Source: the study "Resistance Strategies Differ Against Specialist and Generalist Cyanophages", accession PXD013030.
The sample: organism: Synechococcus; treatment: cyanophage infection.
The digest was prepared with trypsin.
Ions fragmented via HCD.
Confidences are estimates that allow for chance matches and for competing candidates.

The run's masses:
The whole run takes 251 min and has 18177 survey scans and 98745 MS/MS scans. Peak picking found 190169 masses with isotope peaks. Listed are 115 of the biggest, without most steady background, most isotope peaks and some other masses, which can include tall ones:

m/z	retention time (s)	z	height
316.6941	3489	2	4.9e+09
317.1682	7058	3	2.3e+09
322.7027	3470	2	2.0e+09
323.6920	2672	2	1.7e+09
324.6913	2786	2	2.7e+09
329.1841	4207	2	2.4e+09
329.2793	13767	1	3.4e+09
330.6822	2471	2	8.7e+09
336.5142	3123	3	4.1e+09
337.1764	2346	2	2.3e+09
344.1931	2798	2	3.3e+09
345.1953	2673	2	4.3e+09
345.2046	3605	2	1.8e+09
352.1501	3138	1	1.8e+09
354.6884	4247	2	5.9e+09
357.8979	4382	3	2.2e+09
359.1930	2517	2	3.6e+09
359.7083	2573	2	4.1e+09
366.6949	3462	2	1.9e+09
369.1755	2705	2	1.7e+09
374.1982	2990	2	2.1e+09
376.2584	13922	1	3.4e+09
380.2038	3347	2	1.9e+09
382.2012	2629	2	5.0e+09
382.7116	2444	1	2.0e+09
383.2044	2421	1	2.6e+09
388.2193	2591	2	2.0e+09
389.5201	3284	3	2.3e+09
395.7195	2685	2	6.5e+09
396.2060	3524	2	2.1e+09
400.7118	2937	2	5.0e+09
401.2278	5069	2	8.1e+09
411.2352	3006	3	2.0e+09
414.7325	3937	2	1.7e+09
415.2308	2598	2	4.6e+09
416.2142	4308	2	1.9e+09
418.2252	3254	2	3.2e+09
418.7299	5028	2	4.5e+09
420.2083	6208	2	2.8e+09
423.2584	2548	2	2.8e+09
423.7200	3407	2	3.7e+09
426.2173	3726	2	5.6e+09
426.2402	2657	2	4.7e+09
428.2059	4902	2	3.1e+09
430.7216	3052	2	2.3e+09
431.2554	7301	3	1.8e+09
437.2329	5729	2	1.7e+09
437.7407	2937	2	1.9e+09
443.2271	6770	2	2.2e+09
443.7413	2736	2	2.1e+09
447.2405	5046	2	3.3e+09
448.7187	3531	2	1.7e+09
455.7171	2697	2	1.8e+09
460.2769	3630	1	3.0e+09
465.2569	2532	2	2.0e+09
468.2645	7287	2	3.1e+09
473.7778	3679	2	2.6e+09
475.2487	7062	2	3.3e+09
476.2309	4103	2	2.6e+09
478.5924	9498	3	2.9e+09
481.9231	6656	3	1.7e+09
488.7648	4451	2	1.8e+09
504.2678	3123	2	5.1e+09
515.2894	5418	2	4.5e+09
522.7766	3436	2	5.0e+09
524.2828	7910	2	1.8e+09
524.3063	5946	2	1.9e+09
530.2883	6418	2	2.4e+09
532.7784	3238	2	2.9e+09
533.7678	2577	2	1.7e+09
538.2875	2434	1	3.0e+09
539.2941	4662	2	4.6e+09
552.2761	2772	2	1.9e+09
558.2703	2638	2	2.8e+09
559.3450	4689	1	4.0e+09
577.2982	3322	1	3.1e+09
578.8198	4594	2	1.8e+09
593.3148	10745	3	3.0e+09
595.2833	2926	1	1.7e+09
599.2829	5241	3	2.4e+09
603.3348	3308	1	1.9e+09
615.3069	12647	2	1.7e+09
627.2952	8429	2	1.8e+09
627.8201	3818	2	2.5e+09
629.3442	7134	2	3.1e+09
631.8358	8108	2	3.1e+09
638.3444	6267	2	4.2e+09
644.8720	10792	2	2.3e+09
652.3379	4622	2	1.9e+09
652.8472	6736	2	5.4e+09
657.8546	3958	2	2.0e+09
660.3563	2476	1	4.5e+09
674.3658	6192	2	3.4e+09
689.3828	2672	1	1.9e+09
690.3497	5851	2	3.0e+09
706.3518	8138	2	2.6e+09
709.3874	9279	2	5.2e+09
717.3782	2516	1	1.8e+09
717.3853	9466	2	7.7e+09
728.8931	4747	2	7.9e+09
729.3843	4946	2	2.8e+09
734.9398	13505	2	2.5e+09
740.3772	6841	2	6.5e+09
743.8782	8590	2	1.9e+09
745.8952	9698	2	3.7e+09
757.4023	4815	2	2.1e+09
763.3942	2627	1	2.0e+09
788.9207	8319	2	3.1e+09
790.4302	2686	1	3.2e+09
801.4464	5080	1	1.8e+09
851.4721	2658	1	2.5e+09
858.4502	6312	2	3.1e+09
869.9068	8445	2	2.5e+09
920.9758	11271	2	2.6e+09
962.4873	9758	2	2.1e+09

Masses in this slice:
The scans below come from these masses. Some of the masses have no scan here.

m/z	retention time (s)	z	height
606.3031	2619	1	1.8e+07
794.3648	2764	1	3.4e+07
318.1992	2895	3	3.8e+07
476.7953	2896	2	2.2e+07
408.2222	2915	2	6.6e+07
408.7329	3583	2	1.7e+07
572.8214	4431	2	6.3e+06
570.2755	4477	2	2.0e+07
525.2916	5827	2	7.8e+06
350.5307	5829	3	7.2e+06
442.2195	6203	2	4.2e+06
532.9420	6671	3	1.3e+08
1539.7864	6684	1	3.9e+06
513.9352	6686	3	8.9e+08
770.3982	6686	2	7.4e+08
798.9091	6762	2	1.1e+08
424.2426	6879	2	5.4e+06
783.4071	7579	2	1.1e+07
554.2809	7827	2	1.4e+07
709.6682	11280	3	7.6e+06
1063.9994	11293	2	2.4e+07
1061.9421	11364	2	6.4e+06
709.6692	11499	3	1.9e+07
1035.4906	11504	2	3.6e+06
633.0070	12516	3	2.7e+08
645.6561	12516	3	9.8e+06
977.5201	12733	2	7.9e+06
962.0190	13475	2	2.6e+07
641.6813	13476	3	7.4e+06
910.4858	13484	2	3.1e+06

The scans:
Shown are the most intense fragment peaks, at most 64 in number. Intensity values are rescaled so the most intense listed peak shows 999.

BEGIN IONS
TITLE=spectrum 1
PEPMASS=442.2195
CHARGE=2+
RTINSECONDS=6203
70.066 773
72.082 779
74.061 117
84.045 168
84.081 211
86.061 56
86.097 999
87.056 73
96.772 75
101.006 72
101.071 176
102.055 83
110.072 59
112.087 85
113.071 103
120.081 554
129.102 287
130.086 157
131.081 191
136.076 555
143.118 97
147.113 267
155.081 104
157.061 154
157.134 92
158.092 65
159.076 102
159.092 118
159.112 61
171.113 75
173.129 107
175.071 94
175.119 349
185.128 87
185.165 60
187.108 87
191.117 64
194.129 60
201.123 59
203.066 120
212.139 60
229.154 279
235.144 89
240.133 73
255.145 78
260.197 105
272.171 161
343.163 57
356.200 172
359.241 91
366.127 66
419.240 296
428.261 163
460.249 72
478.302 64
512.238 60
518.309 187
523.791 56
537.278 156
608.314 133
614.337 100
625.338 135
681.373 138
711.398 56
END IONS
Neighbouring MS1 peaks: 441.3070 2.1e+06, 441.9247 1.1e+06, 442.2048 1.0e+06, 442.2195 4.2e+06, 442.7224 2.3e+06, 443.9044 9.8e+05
Suggested sequence: SDYVFPR (0.98)
Ions assigned:
70.066	P immonium
72.082	V immonium
112.087	R-NH3 immonium
120.081	F immonium
136.076	Y immonium
158.092	y1-NH3
175.071	a2
175.119	y1
203.066	b2
255.145	y2-NH3
272.171	y2
366.127	b3
419.240	y3
518.309	y4
681.373	y5

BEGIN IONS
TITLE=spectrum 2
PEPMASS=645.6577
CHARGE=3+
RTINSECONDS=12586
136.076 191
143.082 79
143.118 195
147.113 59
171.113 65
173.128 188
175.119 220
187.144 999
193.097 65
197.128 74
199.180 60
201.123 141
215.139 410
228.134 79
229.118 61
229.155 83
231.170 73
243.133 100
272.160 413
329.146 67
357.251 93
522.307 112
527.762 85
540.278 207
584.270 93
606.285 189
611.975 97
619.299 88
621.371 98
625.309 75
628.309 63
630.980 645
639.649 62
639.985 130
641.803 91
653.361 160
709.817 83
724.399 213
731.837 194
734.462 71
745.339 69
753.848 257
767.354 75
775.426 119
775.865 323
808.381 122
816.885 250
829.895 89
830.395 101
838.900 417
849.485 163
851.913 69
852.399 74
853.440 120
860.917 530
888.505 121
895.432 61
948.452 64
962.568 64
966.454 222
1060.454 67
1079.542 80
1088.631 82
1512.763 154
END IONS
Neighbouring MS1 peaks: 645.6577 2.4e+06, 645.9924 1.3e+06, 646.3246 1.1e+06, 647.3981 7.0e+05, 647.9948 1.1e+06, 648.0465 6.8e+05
Suggested sequence: TLGLPTNAYIEALTYTR, carrying a calcium ion in place of two protons (+37.947 Da) at an undetermined site (0.90)
Ions assigned:
136.076	Y immonium
143.118	internal-LG-CO
171.113	internal-LG
175.119	y1
187.144	a2
197.128	b2-H2O
215.139	b2
272.160	b3
540.278	y4
584.270	y9²⁺
611.975	y16³⁺
639.649	prec-H2O³⁺
639.985	prec-NH3³⁺
653.361	y5
724.399	y6
767.354	y13-NH3²⁺
775.865	y13²⁺
851.913	y15-H2O²⁺
852.399	y15-NH3²⁺
860.917	y15²⁺

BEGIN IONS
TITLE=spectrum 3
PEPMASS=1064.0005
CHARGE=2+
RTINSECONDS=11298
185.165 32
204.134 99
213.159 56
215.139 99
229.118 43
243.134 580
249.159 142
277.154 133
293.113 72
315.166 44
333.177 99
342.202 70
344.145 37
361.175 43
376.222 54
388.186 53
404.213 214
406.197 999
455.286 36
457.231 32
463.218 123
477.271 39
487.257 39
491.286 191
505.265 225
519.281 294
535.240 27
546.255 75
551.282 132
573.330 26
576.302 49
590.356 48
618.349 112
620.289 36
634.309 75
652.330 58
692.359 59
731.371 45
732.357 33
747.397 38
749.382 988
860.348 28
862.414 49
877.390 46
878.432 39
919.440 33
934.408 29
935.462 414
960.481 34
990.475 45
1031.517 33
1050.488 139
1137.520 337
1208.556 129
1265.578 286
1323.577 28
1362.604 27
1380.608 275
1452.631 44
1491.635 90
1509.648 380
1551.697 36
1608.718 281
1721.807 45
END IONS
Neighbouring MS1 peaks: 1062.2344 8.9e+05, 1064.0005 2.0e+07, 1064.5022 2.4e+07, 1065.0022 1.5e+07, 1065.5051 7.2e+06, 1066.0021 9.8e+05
Suggested sequence: IEYIVEDGASDWPTFAEK[+57.0215] (0.50) or IEYIVEDGASDWPTFAE[+57.0215]K (0.25)
Localization is not certain.
Ions assigned for the first candidate:
185.165	internal-IV-CO
204.134	y1
213.159	internal-IV
215.139	a2
229.118	internal-VE
243.134	b2
249.159	internal-YI-CO
277.154	internal-YI
293.113	internal-EY
315.166	y2-H2O
333.177	y2
342.202	internal-IVE
344.145	internal-VED
376.222	internal-YIV
388.186	b3-H2O
404.213	y3
406.197	b3
457.231	internal-IVED
491.286	a4
505.265	internal-EYIV
519.281	b4
546.255	internal-PTFAE
551.282	y4
590.356	a5
618.349	b5
652.330	y5
731.371	y6-H2O
732.357	y6-NH3
747.397	b6
749.382	y6
862.414	b7
919.440	b8
935.462	y7
990.475	b9
1050.488	y8
1137.520	y9
1208.556	y10
1265.578	y11
1362.604	y12-H2O
1380.608	y12
1491.635	y13-H2O
1509.648	y13
1608.718	y14
1721.807	y15

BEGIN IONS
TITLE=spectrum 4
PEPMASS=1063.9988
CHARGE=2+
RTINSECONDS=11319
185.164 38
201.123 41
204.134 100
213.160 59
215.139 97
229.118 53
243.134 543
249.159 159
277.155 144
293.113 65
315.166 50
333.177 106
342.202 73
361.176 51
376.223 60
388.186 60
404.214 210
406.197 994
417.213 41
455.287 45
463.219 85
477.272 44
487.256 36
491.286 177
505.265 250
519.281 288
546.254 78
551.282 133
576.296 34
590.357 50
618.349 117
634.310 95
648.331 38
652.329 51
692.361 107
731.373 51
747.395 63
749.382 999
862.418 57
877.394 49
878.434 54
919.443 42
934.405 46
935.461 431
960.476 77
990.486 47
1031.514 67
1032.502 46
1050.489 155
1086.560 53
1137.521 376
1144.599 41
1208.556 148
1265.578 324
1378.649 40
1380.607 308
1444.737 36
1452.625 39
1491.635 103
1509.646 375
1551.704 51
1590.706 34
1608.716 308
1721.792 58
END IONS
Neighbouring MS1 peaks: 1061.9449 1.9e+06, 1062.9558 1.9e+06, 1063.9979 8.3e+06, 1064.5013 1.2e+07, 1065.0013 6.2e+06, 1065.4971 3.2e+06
Suggested sequence: IEYIVEDGASDWPTFAEK[+57.0215] (0.45) or IEYIVEDGASDWPTFAE[+57.0215]K (0.30)
Localization is not certain.
Ions assigned for the first candidate:
185.164	internal-IV-CO
201.123	internal-VE-CO
204.134	y1
213.160	internal-IV
215.139	a2
229.118	internal-VE
243.134	b2
249.159	internal-YI-CO
277.155	internal-YI
293.113	internal-EY
315.166	y2-H2O
333.177	y2
342.202	internal-IVE
376.223	internal-YIV
388.186	b3-H2O
404.214	y3
406.197	b3
417.213	internal-PTFA
491.286	a4
505.265	internal-EYIV
519.281	b4
546.254	internal-PTFAE
551.282	y4
590.357	a5
618.349	b5
652.329	y5
731.373	y6-H2O
747.395	b6
749.382	y6
862.418	b7
919.443	b8
935.461	y7
1050.489	y8
1137.521	y9
1208.556	y10
1265.578	y11
1380.607	y12
1491.635	y13-H2O
1509.646	y13
1590.706	y14-H2O
1608.716	y14
1721.792	y15

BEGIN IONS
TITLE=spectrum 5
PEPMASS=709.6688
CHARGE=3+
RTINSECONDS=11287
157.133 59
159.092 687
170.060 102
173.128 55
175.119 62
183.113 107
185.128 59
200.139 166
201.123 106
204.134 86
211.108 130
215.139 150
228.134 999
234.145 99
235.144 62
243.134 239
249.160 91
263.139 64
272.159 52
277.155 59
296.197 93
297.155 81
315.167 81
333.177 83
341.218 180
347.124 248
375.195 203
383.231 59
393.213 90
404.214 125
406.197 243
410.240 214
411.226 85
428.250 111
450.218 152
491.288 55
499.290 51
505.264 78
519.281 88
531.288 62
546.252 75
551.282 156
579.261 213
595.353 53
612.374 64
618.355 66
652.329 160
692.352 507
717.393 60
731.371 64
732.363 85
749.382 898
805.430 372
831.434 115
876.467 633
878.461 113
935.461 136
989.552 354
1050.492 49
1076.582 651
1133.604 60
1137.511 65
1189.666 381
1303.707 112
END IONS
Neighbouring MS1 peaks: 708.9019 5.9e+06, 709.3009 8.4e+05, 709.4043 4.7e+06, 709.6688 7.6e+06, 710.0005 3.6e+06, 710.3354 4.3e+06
Suggested sequence: IEYIVEDGASDWPTFAEK[+57.0215] (0.60) or IEYIVEDGASDWPTFAE[+57.0215]K (0.15)
Localization is not certain.
Ions assigned for the first candidate:
159.092	W immonium
204.134	y1
215.139	a2
243.134	b2
315.167	y2-H2O
333.177	y2
375.195	y6²⁺
404.214	y3
406.197	b3
491.288	a4
505.264	internal-EYIV
519.281	b4
546.252	internal-PTFAE
551.282	y4
618.355	b5
652.329	y5
731.371	y6-H2O
732.363	y6-NH3
749.382	y6
935.461	y7
1050.492	y8
1137.511	y9

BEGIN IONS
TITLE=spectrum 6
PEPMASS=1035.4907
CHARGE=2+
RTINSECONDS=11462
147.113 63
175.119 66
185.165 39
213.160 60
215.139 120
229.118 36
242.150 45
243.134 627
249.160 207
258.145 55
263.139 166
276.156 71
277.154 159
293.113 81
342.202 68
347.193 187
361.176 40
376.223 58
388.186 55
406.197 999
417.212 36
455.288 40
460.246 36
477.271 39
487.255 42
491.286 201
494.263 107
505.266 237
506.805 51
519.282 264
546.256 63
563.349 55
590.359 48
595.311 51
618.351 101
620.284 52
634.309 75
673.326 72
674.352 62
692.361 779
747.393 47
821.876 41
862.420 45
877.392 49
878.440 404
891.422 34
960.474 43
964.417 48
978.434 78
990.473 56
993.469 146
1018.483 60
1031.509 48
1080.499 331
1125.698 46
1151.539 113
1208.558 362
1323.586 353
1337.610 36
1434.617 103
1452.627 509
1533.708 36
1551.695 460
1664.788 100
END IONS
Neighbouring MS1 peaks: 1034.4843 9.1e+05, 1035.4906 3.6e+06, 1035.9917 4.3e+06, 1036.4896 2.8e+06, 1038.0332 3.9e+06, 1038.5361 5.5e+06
Suggested sequence: IEYIVEDGASDWPTFAEK (0.99)
Ions assigned:
147.113	y1
185.165	internal-IV-CO
213.160	internal-IV
215.139	a2
229.118	internal-VE
243.134	b2
249.160	internal-YI-CO
258.145	y2-H2O
276.156	y2
277.154	internal-YI
293.113	internal-EY
342.202	internal-IVE
347.193	y3
376.223	internal-YIV
388.186	b3-H2O
406.197	b3
417.212	internal-PTFA
491.286	a4
494.263	y4
505.266	internal-EYIV
519.282	b4
546.256	internal-PTFAE
590.359	a5
595.311	y5
618.351	b5
674.352	y6-H2O
692.361	y6
747.393	b6
862.420	b7
878.440	y7
990.473	b9
993.469	y8
1080.499	y9
1151.539	y10
1208.558	y11
1323.586	y12
1434.617	y13-H2O
1452.627	y13
1551.695	y14
1664.788	y15

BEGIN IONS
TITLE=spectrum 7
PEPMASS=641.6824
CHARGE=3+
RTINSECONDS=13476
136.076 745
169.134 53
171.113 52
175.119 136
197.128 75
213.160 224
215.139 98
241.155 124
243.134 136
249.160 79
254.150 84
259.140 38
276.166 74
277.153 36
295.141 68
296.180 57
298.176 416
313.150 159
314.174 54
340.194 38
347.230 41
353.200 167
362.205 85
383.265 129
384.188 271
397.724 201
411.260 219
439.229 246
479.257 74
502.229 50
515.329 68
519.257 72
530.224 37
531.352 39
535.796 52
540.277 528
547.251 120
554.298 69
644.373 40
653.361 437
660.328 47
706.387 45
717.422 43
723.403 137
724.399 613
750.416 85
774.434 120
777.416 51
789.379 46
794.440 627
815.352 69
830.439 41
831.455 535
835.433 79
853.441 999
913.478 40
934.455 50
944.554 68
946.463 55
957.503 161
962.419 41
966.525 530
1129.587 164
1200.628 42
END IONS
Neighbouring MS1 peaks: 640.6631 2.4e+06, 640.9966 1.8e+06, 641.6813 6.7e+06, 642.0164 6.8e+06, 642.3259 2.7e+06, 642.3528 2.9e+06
Suggested sequence: [+26.0157]-TLGLPTNAYIEALTYTR (0.50)
Ions assigned:
136.076	Y immonium
171.113	internal-LG
175.119	y1
197.128	internal-LT-H2O
213.160	a2
215.139	internal-LT
241.155	b2
243.134	internal-IE
249.160	internal-YI-CO
259.140	y2-NH3
276.166	y2
277.153	internal-YI
295.141	internal-PTN-H2O
298.176	b3
313.150	internal-PTN
314.174	internal-IEA
383.265	a4
384.188	internal-PTNA
411.260	b4
439.229	y3
540.277	y4
547.251	internal-PTNAY
653.361	y5
723.403	b7
724.399	y6
777.416	b8-NH3
794.440	b8
835.433	y7-H2O
853.441	y7
957.503	b9
966.525	y8
1129.587	y9
1200.628	y10

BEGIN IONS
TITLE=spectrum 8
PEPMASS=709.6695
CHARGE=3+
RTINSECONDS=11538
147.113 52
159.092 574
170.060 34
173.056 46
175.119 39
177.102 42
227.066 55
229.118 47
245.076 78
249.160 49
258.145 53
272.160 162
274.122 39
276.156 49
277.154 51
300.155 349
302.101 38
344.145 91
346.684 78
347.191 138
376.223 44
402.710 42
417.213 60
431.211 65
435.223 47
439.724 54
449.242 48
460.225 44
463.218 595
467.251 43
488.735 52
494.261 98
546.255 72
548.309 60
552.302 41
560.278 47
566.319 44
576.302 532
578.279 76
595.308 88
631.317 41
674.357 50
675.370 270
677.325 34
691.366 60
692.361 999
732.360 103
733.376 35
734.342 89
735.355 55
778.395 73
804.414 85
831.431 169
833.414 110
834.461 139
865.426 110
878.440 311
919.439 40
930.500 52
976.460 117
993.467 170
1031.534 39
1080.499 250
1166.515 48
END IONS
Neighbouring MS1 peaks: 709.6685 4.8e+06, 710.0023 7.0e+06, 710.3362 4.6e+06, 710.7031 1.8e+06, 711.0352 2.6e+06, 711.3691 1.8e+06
Compared with scan 6, this peptide measures about 57.02 Da heavier. Shared peaks include that scan's y2, y3, y4, y5, y6, y7, y8 and y9. Shifted by that mass: scan 6's b2 to 300.155, b3 to 463.218, b4 to 576.302, b5 to 675.370, b6 to 804.414.
Suggested sequence: [+57.0215]-IEYIVEDGASDWPTFAEK (0.70)
Ions assigned:
147.113	y1
159.092	W immonium
173.056	internal-DG
227.066	internal-ED-H2O
229.118	internal-VE
245.076	internal-ED
249.160	internal-YI-CO
258.145	y2-H2O
272.160	a2
276.156	y2
277.154	internal-YI
300.155	b2
344.145	internal-VED
346.684	y6²⁺
347.191	y3
376.223	internal-YIV
417.213	internal-PTFA
431.211	y7-NH3²⁺
435.223	a3
439.724	y7²⁺
463.218	b3
494.261	y4
546.255	internal-PTFAE
548.309	a4
576.302	b4
578.279	y5-NH3
595.308	y5
674.357	y6-H2O
675.370	b5
692.361	y6
804.414	b6
878.440	y7
919.439	b7
976.460	b8
993.467	y8
1080.499	y9

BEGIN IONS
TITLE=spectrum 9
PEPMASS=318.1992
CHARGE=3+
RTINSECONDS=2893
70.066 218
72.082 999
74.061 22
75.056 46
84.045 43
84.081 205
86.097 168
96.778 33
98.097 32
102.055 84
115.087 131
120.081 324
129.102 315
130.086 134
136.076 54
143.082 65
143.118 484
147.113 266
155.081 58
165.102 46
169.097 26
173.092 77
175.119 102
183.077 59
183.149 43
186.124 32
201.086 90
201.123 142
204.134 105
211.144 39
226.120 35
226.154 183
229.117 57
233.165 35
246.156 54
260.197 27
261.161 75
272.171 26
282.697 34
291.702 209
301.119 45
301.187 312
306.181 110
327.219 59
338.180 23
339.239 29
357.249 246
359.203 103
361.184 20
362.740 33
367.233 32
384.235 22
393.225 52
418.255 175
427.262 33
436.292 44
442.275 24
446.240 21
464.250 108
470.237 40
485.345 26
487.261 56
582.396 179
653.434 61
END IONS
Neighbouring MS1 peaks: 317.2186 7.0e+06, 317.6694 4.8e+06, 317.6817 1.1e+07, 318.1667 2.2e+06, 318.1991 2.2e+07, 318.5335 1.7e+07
Suggested sequence: VEAAPKPIK (0.99)
Ions assigned:
70.066	P immonium
72.082	V immonium
74.061	y1²⁺
84.045	E-H2O immonium
84.081	K-NH3 immonium
86.097	L/I immonium
102.055	E immonium
115.087	internal-AA-CO
129.102	y1-H2O
130.086	y1-NH3
143.082	internal-AA
147.113	y1
169.097	internal-AP
173.092	internal-EA-CO
183.077	internal-EA-H2O
183.149	internal-PI-CO
201.086	internal-EA
201.123	a2
211.144	internal-PI
226.154	internal-PK
229.117	b2
260.197	y2
291.702	y5²⁺
327.219	y6²⁺
339.239	y3-H2O
357.249	y3
362.740	y7²⁺
418.255	y8-H2O²⁺
427.262	y8²⁺
436.292	internal-PKPI
485.345	y4
582.396	y5
653.434	y6

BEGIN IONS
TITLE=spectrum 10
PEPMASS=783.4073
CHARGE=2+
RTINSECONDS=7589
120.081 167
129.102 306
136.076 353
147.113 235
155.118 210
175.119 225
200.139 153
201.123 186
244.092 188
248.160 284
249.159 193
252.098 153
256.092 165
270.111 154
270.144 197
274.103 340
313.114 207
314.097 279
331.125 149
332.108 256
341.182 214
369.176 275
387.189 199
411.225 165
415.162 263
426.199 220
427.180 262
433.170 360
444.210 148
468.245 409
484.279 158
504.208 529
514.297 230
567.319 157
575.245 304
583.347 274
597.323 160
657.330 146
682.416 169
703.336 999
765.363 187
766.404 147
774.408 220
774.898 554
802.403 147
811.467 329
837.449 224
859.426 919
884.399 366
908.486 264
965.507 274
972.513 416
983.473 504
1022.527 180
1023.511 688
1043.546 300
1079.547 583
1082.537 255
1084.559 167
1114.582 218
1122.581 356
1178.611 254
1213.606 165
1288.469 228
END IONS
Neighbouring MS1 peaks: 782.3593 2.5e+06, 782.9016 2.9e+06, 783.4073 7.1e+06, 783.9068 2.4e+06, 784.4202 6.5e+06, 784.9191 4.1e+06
Suggested sequence: [+26.0157]-KDTLVVGDDTFTTK (0.25)
Ions assigned:
120.081	F immonium
129.102	y1-H2O
147.113	y1
155.118	b1
248.160	y2
270.144	b2
314.097	internal-DDT-H2O
332.108	internal-DDT
484.279	b4
583.347	b5
597.323	y5
682.416	b6
774.408	prec-H2O²⁺
774.898	prec-NH3²⁺
884.399	y8
983.473	y9
1082.537	y10

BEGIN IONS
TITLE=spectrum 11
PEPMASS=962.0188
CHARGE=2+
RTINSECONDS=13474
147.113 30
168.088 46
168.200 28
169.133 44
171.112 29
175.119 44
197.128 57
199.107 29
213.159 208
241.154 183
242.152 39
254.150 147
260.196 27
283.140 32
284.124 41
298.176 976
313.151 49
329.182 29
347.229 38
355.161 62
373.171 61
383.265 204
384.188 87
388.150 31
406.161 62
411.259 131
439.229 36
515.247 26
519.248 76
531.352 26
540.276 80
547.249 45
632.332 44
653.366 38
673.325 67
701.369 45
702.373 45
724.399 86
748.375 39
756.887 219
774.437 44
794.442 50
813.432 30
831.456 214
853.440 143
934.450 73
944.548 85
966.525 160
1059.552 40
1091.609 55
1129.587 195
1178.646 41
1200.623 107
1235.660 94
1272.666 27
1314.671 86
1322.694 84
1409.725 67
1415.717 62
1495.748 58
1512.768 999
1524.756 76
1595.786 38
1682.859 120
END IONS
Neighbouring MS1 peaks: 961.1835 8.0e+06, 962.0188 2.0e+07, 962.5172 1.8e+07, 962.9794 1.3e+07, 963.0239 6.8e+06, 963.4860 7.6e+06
Against scan 2, the neutral mass is about 11.93 Da lighter. Recurring here: that scan's y1, y4, y5 and y6.
Suggested sequence: [+26.0157]-TLGLPTNAYIEALTYTR (0.85)
Ions assigned:
171.112	internal-LG
175.119	y1
199.107	internal-PT
213.159	a2
241.154	b2
298.176	b3
313.151	internal-PTN
383.265	a4
384.188	internal-PTNA
411.259	b4
439.229	y3
540.276	y4
547.249	internal-PTNAY
653.366	y5
724.399	y6
748.375	y13-NH3²⁺
756.887	y13²⁺
794.442	b8
813.432	y14²⁺
853.440	y7
966.525	y8
1129.587	y9
1200.623	y10
1314.671	y11
1415.717	y12
1495.748	y13-NH3
1512.768	y13
1682.859	y15

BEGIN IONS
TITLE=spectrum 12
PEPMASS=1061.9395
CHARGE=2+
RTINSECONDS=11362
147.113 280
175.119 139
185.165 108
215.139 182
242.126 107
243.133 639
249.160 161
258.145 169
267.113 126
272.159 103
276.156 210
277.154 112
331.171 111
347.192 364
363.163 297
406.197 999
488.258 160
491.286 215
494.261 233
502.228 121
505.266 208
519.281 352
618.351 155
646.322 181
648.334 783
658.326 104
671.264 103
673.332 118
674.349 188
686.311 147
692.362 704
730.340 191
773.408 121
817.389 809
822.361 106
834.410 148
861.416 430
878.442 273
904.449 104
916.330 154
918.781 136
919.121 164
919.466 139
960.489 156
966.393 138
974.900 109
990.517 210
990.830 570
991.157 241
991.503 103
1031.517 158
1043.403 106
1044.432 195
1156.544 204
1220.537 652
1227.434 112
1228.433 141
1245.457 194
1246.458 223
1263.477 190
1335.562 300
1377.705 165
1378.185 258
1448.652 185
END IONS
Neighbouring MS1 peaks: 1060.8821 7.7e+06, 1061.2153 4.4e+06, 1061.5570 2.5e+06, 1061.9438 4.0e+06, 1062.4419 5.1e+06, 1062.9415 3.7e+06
Relative to scan 6, this peptide measures about 52.90 Da heavier. Recurring here: scan 6's b4, b5, y1, y2, y3, y4, y6 and y7.
Suggested sequence: IEYIVEDGASDWPTFAEK plus an iron(III) ion in place of three protons (+52.911 Da), site not determined (0.90)
Ions assigned:
147.113	y1
215.139	a2
243.133	b2
258.145	y2-H2O
276.156	y2
347.192	y3
406.197	b3
491.286	a4
494.261	y4
505.266	internal-EYIV
519.281	b4
618.351	b5
674.349	y6-H2O
692.362	y6
861.416	y7-NH3
878.442	y7
1227.434	b11-H2O
1228.433	b11-H2O 13C
1245.457	b11
1246.458	b11 13C

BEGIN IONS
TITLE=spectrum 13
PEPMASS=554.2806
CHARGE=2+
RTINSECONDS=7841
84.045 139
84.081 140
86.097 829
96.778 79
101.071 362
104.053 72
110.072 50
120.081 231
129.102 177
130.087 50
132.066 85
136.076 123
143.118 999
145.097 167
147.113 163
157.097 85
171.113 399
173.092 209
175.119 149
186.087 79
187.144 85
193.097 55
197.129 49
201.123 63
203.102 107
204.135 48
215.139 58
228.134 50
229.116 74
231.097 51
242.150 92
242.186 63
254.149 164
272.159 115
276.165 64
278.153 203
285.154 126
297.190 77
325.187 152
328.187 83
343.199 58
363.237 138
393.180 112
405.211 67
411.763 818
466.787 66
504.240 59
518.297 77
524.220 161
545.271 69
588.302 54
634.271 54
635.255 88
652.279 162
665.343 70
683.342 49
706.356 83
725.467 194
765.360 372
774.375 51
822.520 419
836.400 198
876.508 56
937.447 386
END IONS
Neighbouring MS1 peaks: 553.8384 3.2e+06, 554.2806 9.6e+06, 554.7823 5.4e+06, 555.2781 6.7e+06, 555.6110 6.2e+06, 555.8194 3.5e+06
Suggested sequence: GITALQMDMK (0.99)
Ions assigned:
84.045	Q-NH3 immonium
84.081	K-NH3 immonium
86.097	L/I immonium
101.071	Q immonium
104.053	M immonium
129.102	y1-H2O
130.087	y1-NH3
143.118	a2
145.097	internal-TA-CO
147.113	y1
171.113	b2
173.092	internal-TA
187.144	internal-IT-CO
197.129	internal-IT-H2O
215.139	internal-IT
242.150	internal-LQ
254.149	b3-H2O
272.159	b3
278.153	y2
325.187	b4-H2O
343.199	b4
393.180	y3
524.220	y4
545.271	prec-H2O²⁺
634.271	y5-H2O
635.255	y5-NH3
652.279	y5
765.360	y6
836.400	y7
937.447	y8

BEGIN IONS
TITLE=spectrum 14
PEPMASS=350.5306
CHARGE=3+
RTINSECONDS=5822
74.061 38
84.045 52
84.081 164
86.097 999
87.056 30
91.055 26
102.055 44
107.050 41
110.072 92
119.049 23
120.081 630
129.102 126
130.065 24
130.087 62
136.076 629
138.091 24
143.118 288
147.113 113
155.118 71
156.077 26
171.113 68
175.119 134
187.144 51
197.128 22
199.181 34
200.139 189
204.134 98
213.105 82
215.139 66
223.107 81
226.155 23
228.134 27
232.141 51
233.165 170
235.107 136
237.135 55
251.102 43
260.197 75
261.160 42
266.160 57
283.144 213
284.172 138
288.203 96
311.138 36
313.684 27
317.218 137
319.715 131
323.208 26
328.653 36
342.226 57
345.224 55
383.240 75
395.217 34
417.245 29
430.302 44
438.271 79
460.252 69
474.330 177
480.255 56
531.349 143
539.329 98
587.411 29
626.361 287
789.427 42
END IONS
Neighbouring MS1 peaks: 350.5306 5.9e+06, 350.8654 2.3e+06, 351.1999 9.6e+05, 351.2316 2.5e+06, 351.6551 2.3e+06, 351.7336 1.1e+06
Suggested sequence: LFYSGVVHK (0.99)
Ions assigned:
74.061	y1²⁺
84.081	K-NH3 immonium
86.097	L/I immonium
110.072	H immonium
120.081	F immonium
129.102	y1-H2O
130.087	y1-NH3
136.076	Y immonium
147.113	y1
223.107	internal-YS-CO
233.165	a2
237.135	internal-VH
251.102	internal-YS
261.160	b2
266.160	y2-H2O
283.144	internal-FY-CO
284.172	y2
311.138	internal-FY
313.684	y6²⁺
383.240	y3
395.217	y7²⁺
539.329	y5
626.361	y6
789.427	y7

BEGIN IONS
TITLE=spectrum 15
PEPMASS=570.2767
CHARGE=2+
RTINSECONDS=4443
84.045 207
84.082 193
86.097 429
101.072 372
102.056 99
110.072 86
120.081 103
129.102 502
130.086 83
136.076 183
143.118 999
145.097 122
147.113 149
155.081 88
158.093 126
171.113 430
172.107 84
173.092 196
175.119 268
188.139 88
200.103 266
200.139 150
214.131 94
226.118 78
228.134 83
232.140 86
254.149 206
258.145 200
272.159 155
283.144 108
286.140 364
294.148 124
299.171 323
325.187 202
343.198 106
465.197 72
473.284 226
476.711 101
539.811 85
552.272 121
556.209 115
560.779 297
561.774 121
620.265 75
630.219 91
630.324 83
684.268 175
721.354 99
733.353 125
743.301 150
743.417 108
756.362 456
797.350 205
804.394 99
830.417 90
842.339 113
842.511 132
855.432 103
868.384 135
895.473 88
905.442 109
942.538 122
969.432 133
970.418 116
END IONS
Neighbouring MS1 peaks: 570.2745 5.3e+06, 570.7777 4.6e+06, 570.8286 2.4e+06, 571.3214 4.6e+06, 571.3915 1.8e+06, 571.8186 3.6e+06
Compared with scan 13, this peptide measures about 31.99 Da heavier. Recurring here: that scan's b2, b3, b4 and y1. Shifted by that mass: scan 13's y4 to 556.209, y5 to 684.268, y6 to 797.350, y7 to 868.384, y8 to 969.432.
Suggested sequence: GITALQM[+15.9949]DM[+15.9949]K (0.99)
Ions assigned:
84.045	Q-NH3 immonium
84.082	K-NH3 immonium
86.097	L/I immonium
101.072	Q immonium
129.102	y1-H2O
130.086	y1-NH3
143.118	a2
147.113	y1
171.113	b2
254.149	b3-H2O
272.159	b3
294.148	y2
325.187	b4-H2O
343.198	b4
476.711	y8-NH3²⁺
556.209	y4
620.265	y5-CH4SO
684.268	y5
733.353	y6-CH4SO
797.350	y6
804.394	y7-CH4SO
868.384	y7
905.442	y8-CH4SO
969.432	y8

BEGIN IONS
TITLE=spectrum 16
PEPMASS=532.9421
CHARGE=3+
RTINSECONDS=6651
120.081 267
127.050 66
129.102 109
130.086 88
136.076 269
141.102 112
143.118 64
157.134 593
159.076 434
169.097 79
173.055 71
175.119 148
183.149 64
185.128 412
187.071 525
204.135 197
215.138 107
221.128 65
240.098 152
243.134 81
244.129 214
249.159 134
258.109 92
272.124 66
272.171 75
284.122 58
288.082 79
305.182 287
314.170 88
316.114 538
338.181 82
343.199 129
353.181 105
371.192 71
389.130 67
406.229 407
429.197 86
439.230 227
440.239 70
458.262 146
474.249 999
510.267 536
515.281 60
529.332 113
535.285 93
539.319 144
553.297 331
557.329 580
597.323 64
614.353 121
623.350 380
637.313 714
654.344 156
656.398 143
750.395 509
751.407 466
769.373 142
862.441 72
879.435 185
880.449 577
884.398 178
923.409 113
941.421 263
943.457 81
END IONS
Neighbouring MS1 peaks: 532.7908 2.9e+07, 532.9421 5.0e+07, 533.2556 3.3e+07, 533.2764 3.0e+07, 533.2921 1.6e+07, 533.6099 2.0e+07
Suggested sequence: unknown

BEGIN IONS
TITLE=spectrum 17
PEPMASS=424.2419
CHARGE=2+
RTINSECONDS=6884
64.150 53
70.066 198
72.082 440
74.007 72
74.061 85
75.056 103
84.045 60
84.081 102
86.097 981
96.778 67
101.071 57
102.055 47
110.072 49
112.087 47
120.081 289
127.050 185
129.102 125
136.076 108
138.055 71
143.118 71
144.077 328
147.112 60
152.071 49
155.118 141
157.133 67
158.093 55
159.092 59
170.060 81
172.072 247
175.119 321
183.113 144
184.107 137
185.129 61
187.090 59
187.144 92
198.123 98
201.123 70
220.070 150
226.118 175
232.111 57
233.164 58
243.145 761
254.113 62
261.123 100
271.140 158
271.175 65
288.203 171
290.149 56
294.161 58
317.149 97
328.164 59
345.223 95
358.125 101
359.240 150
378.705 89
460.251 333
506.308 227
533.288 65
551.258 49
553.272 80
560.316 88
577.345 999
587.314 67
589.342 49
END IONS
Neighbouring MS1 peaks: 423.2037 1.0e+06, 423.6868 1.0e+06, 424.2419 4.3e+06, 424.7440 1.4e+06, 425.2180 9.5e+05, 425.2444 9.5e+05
Suggested sequence: [+57.0215]-NVAFALR (0.85)
Ions assigned:
72.082	V immonium
86.097	L/I immonium
112.087	R-NH3 immonium
120.081	F immonium
144.077	a1
157.133	internal-AL-CO
158.093	y1-NH3
172.072	b1
175.119	y1
185.129	internal-AL
243.145	a2
254.113	b2-NH3
271.140	b2
271.175	y2-NH3
288.203	y2
290.149	internal-AFA
359.240	y3
506.308	y4
560.316	y5-NH3
577.345	y5

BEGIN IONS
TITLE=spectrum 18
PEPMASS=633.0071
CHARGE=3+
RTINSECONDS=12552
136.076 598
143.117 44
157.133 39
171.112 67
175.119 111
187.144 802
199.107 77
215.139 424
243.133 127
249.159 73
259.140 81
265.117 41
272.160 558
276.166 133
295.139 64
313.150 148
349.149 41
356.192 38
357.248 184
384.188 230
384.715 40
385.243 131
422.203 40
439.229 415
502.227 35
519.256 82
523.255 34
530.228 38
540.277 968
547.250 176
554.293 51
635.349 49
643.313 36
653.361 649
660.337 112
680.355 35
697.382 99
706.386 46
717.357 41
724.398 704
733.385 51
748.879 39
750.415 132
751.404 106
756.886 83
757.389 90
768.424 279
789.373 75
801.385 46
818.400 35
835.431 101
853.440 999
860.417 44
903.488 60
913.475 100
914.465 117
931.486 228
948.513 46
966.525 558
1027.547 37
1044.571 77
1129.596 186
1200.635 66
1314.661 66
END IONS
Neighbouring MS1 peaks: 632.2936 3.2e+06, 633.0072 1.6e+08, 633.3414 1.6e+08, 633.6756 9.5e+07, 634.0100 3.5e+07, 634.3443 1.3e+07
Relative to scan 11, the neutral mass is about 26.02 Da lighter. The peaks in common include scan 11's y5, y6, y7, y8, y9, y10, y11 and y13²⁺. Moved by the same mass: that scan's b3 to 272.160, b4 to 385.243, b8 to 768.424.
Suggested sequence: TLGLPTNAYIEALTYTR (0.99)
Ions assigned:
136.076	Y immonium
143.117	internal-LG-CO
171.112	internal-LG
175.119	y1
187.144	a2
199.107	internal-PT
215.139	b2
243.133	internal-IE
259.140	y2-NH3
265.117	internal-TY
272.160	b3
276.166	y2
295.139	internal-PTN-H2O
313.150	internal-PTN
349.149	internal-NAY
357.248	a4
384.188	internal-PTNA
385.243	b4
422.203	y3-NH3
439.229	y3
523.255	y4-NH3
540.277	y4
547.250	internal-PTNAY
635.349	y5-H2O
653.361	y5
660.337	internal-PTNAYI
680.355	b7-NH3
697.382	b7
706.386	y6-H2O
724.398	y6
750.415	b8-H2O
751.404	b8-NH3
756.886	y13²⁺
757.389	y13²⁺ 13C
768.424	b8
835.431	y7-H2O
853.440	y7
903.488	a9
913.475	b9-H2O
914.465	b9-NH3
931.486	b9
948.513	y8-H2O
966.525	y8
1027.547	b10-NH3
1044.571	b10
1129.596	y9
1200.635	y10
1314.661	y11

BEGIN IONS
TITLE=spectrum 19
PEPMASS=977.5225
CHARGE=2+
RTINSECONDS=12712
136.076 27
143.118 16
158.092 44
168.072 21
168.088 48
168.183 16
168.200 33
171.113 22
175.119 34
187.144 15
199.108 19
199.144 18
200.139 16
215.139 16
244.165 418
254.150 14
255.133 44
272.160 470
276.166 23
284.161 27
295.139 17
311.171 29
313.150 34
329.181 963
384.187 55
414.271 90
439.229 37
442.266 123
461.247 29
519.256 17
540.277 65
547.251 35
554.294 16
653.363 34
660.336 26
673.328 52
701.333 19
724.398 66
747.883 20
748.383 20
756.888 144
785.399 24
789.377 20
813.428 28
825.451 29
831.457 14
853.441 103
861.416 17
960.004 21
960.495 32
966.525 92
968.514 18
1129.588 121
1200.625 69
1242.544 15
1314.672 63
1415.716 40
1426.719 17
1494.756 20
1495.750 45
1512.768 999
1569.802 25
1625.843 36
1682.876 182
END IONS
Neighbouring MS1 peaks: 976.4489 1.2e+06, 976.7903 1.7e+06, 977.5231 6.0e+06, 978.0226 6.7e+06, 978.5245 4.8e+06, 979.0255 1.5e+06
Relative to scan 18, the neutral mass is about 57.03 Da heavier. Recurring here: that scan's y5, y6, y7, y8, y9, y10, y11 and y13²⁺. Shifted by that mass: scan 18's b4 to 442.266, b8 to 825.451.
Suggested sequence: [+57.0215]-TLGLPTNAYIEALTYTR (0.60)
Ions assigned:
136.076	Y immonium
143.118	internal-LG-CO
158.092	y1-NH3
171.113	internal-LG
175.119	y1
187.144	internal-LT-CO
199.108	internal-PT
215.139	internal-LT
244.165	a2
254.150	b2-H2O
272.160	b2
276.166	y2
295.139	internal-PTN-H2O
311.171	b3-H2O
313.150	internal-PTN
329.181	b3
384.187	internal-PTNA
414.271	a4
439.229	y3
442.266	b4
540.277	y4
547.251	internal-PTNAY
653.363	y5
660.336	internal-PTNAYI
724.398	y6
747.883	y13-H2O²⁺
748.383	y13-H2O²⁺ 13C
756.888	y13²⁺
813.428	y14²⁺
825.451	b8
853.441	y7
966.525	y8
968.514	prec-H2O²⁺
1129.588	y9
1200.625	y10
1314.672	y11
1415.716	y12
1494.756	y13-H2O
1495.750	y13-NH3
1512.768	y13
1625.843	y14
1682.876	y15

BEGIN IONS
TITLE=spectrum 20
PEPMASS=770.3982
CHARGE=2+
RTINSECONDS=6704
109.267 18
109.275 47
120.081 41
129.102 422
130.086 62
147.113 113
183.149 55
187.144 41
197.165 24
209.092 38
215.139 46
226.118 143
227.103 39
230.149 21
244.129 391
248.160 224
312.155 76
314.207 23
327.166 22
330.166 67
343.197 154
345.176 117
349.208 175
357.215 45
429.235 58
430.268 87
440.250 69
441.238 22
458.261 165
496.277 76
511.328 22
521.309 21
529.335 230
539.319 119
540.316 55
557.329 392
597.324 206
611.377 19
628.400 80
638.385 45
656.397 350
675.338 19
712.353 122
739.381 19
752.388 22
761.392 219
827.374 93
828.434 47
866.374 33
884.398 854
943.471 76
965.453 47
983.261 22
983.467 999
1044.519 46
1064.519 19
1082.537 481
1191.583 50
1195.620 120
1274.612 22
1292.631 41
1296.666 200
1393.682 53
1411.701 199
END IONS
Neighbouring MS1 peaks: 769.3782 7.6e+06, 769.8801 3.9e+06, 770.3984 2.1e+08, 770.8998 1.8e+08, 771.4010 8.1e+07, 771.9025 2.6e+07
Suggested sequence: KDTLVVGDDTFTTK (0.99)
Ions assigned:
120.081	F immonium
129.102	y1-H2O
130.086	y1-NH3
147.113	y1
187.144	internal-TL-CO
215.139	internal-TL
226.118	b2-H2O
227.103	b2-NH3
230.149	y2-H2O
244.129	b2
248.160	y2
312.155	internal-DTL-H2O
314.207	internal-TLV
327.166	b3-H2O
330.166	internal-DTL
345.176	b3
349.208	y3
357.215	b7²⁺
429.235	internal-DTLV
430.268	a4
440.250	b4-H2O
441.238	b4-NH3
458.261	b4
496.277	y4
529.335	a5
539.319	b5-H2O
557.329	b5
597.324	y5
628.400	a6
638.385	b6-H2O
656.397	b6
712.353	y6
761.392	prec-H2O²⁺
827.374	y7
884.398	y8
943.471	b9
965.453	y9-H2O
983.467	y9
1044.519	b10
1064.519	y10-H2O
1082.537	y10
1191.583	b11
1195.620	y11
1292.631	b12
1296.666	y12
1393.682	b13
1411.701	y13

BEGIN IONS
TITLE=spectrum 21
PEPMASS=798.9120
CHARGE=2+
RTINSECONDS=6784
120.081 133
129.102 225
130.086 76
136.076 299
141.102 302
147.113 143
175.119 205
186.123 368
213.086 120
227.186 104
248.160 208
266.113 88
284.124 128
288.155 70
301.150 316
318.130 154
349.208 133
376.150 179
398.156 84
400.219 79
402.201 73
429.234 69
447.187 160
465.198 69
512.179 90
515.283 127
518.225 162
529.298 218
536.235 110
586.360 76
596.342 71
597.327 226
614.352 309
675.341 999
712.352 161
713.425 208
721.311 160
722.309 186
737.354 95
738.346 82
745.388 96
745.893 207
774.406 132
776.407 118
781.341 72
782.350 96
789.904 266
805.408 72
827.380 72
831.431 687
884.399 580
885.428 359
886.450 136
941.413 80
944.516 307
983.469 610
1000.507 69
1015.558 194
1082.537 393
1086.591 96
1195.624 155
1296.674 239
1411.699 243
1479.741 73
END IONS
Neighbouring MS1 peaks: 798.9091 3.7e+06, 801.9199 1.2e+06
Compared with scan 20, the neutral mass is about 57.03 Da heavier. Recurring here: scan 20's y6, y7, y8, y9, y10, y11, y12 and y13. Moved by the same mass: that scan's b2 to 301.150, b3 to 402.201, b4 to 515.283, b5 to 614.352, b6 to 713.425.
Suggested sequence: [+57.0215]-KDTLVVGDDTFTTK (0.80) or K[+57.0215]DTLVVGDDTFTTK (0.10)
Localization is not certain.
Ions assigned for the first candidate:
120.081	F immonium
129.102	y1-H2O
130.086	y1-NH3
147.113	y1
186.123	b1
248.160	y2
284.124	b2-NH3
301.150	b2
349.208	y3
402.201	b3
429.234	internal-DTLV
465.198	internal-DTFT
515.283	b4
586.360	a5
596.342	b5-H2O
597.327	y5
614.352	b5
675.341	b12²⁺
712.352	y6
713.425	b6
789.904	prec-H2O²⁺
827.380	y7
884.399	y8
983.469	y9
1000.507	b9
1082.537	y10
1195.624	y11
1296.674	y12
1411.699	y13

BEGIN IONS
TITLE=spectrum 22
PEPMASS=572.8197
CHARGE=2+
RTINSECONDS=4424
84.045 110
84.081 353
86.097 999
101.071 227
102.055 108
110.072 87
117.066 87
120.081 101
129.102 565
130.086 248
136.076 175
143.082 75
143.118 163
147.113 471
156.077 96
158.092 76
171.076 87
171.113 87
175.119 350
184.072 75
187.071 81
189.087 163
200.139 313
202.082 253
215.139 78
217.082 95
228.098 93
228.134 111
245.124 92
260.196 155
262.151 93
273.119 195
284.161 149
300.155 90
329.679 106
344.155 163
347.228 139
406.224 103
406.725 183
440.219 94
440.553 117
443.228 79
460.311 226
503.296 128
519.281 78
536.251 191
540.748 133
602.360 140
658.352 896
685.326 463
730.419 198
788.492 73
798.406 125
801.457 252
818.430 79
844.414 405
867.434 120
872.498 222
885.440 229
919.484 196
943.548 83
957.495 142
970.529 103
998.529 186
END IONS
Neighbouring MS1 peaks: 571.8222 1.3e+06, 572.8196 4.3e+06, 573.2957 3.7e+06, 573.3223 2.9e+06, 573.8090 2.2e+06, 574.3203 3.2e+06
Suggested sequence: [+57.0215]-LRNEDISLK (0.85)
Ions assigned:
84.045	E-H2O immonium
84.081	K-NH3 immonium
86.097	L/I immonium
102.055	E immonium
129.102	y1-H2O
130.086	y1-NH3
143.118	a1
147.113	y1
171.113	b1
260.196	y2
347.228	y3
443.228	b7²⁺
460.311	y4
685.326	b5
798.406	b6
818.430	y7
867.434	b7-H2O
885.440	b7
957.495	y8-NH3
970.529	a8
998.529	b8

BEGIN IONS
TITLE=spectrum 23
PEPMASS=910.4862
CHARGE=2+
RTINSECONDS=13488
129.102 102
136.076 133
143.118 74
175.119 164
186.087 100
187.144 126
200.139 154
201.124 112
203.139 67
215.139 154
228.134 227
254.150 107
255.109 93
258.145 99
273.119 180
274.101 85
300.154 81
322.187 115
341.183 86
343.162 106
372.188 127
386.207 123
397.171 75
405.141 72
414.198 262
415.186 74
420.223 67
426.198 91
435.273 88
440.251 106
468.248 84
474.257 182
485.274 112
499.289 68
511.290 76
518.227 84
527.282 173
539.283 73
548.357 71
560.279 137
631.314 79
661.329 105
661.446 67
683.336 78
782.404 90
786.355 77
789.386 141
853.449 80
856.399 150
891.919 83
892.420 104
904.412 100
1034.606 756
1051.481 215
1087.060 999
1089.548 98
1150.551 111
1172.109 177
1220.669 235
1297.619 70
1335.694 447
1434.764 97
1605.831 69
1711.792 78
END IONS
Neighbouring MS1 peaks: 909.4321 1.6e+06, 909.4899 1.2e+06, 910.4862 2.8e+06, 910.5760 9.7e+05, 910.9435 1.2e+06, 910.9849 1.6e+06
Suggested sequence: LTGNVDGEPFELLIFR (0.99)
Ions assigned:
175.119	y1
187.144	a2
215.139	b2
254.150	b3-H2O
255.109	internal-TGN-H2O
273.119	internal-TGN
322.187	y2
372.188	internal-TGNV
386.207	b4
435.273	y3
468.248	b5-NH3
485.274	b5
548.357	y4
661.446	y5
786.355	b8
1034.606	y8
1220.669	y10
1335.694	y11
1434.764	y12
1605.831	y14

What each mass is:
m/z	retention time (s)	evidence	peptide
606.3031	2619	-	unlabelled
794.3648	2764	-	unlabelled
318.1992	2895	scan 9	VEAAPKPIK
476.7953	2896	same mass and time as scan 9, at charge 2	VEAAPKPIK
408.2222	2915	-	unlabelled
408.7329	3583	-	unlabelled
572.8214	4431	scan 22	[+57.0215]-LRNEDISLK
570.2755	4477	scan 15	GITALQM[+15.9949]DM[+15.9949]K
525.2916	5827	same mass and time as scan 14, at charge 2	LFYSGVVHK
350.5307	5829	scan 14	LFYSGVVHK
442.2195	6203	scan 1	SDYVFPR
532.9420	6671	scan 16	unlabelled
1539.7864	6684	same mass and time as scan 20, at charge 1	KDTLVVGDDTFTTK
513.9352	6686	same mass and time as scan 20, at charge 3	KDTLVVGDDTFTTK
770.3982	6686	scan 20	KDTLVVGDDTFTTK
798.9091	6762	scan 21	[+57.0215]-KDTLVVGDDTFTTK (site uncertain)
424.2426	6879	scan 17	[+57.0215]-NVAFALR
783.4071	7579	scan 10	[+26.0157]-KDTLVVGDDTFTTK (only a guess)
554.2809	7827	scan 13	GITALQMDMK
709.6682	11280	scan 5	IEYIVEDGASDWPTFAEK[+57.0215] (uncertain)
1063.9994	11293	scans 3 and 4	IEYIVEDGASDWPTFAEK[+57.0215] (uncertain)
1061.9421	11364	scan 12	IEYIVEDGASDWPTFAEK and an iron(III) ion in place of three protons (+52.911 Da), position not fixed by the fragments
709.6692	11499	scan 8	[+57.0215]-IEYIVEDGASDWPTFAEK (uncertain)
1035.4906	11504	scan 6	IEYIVEDGASDWPTFAEK
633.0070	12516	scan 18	TLGLPTNAYIEALTYTR
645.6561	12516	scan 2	TLGLPTNAYIEALTYTR, carrying a calcium ion in place of two protons (+37.947 Da) at an undetermined site
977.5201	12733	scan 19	[+57.0215]-TLGLPTNAYIEALTYTR (uncertain)
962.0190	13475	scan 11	[+26.0157]-TLGLPTNAYIEALTYTR
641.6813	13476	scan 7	[+26.0157]-TLGLPTNAYIEALTYTR (only a guess)
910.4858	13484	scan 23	LTGNVDGEPFELLIFR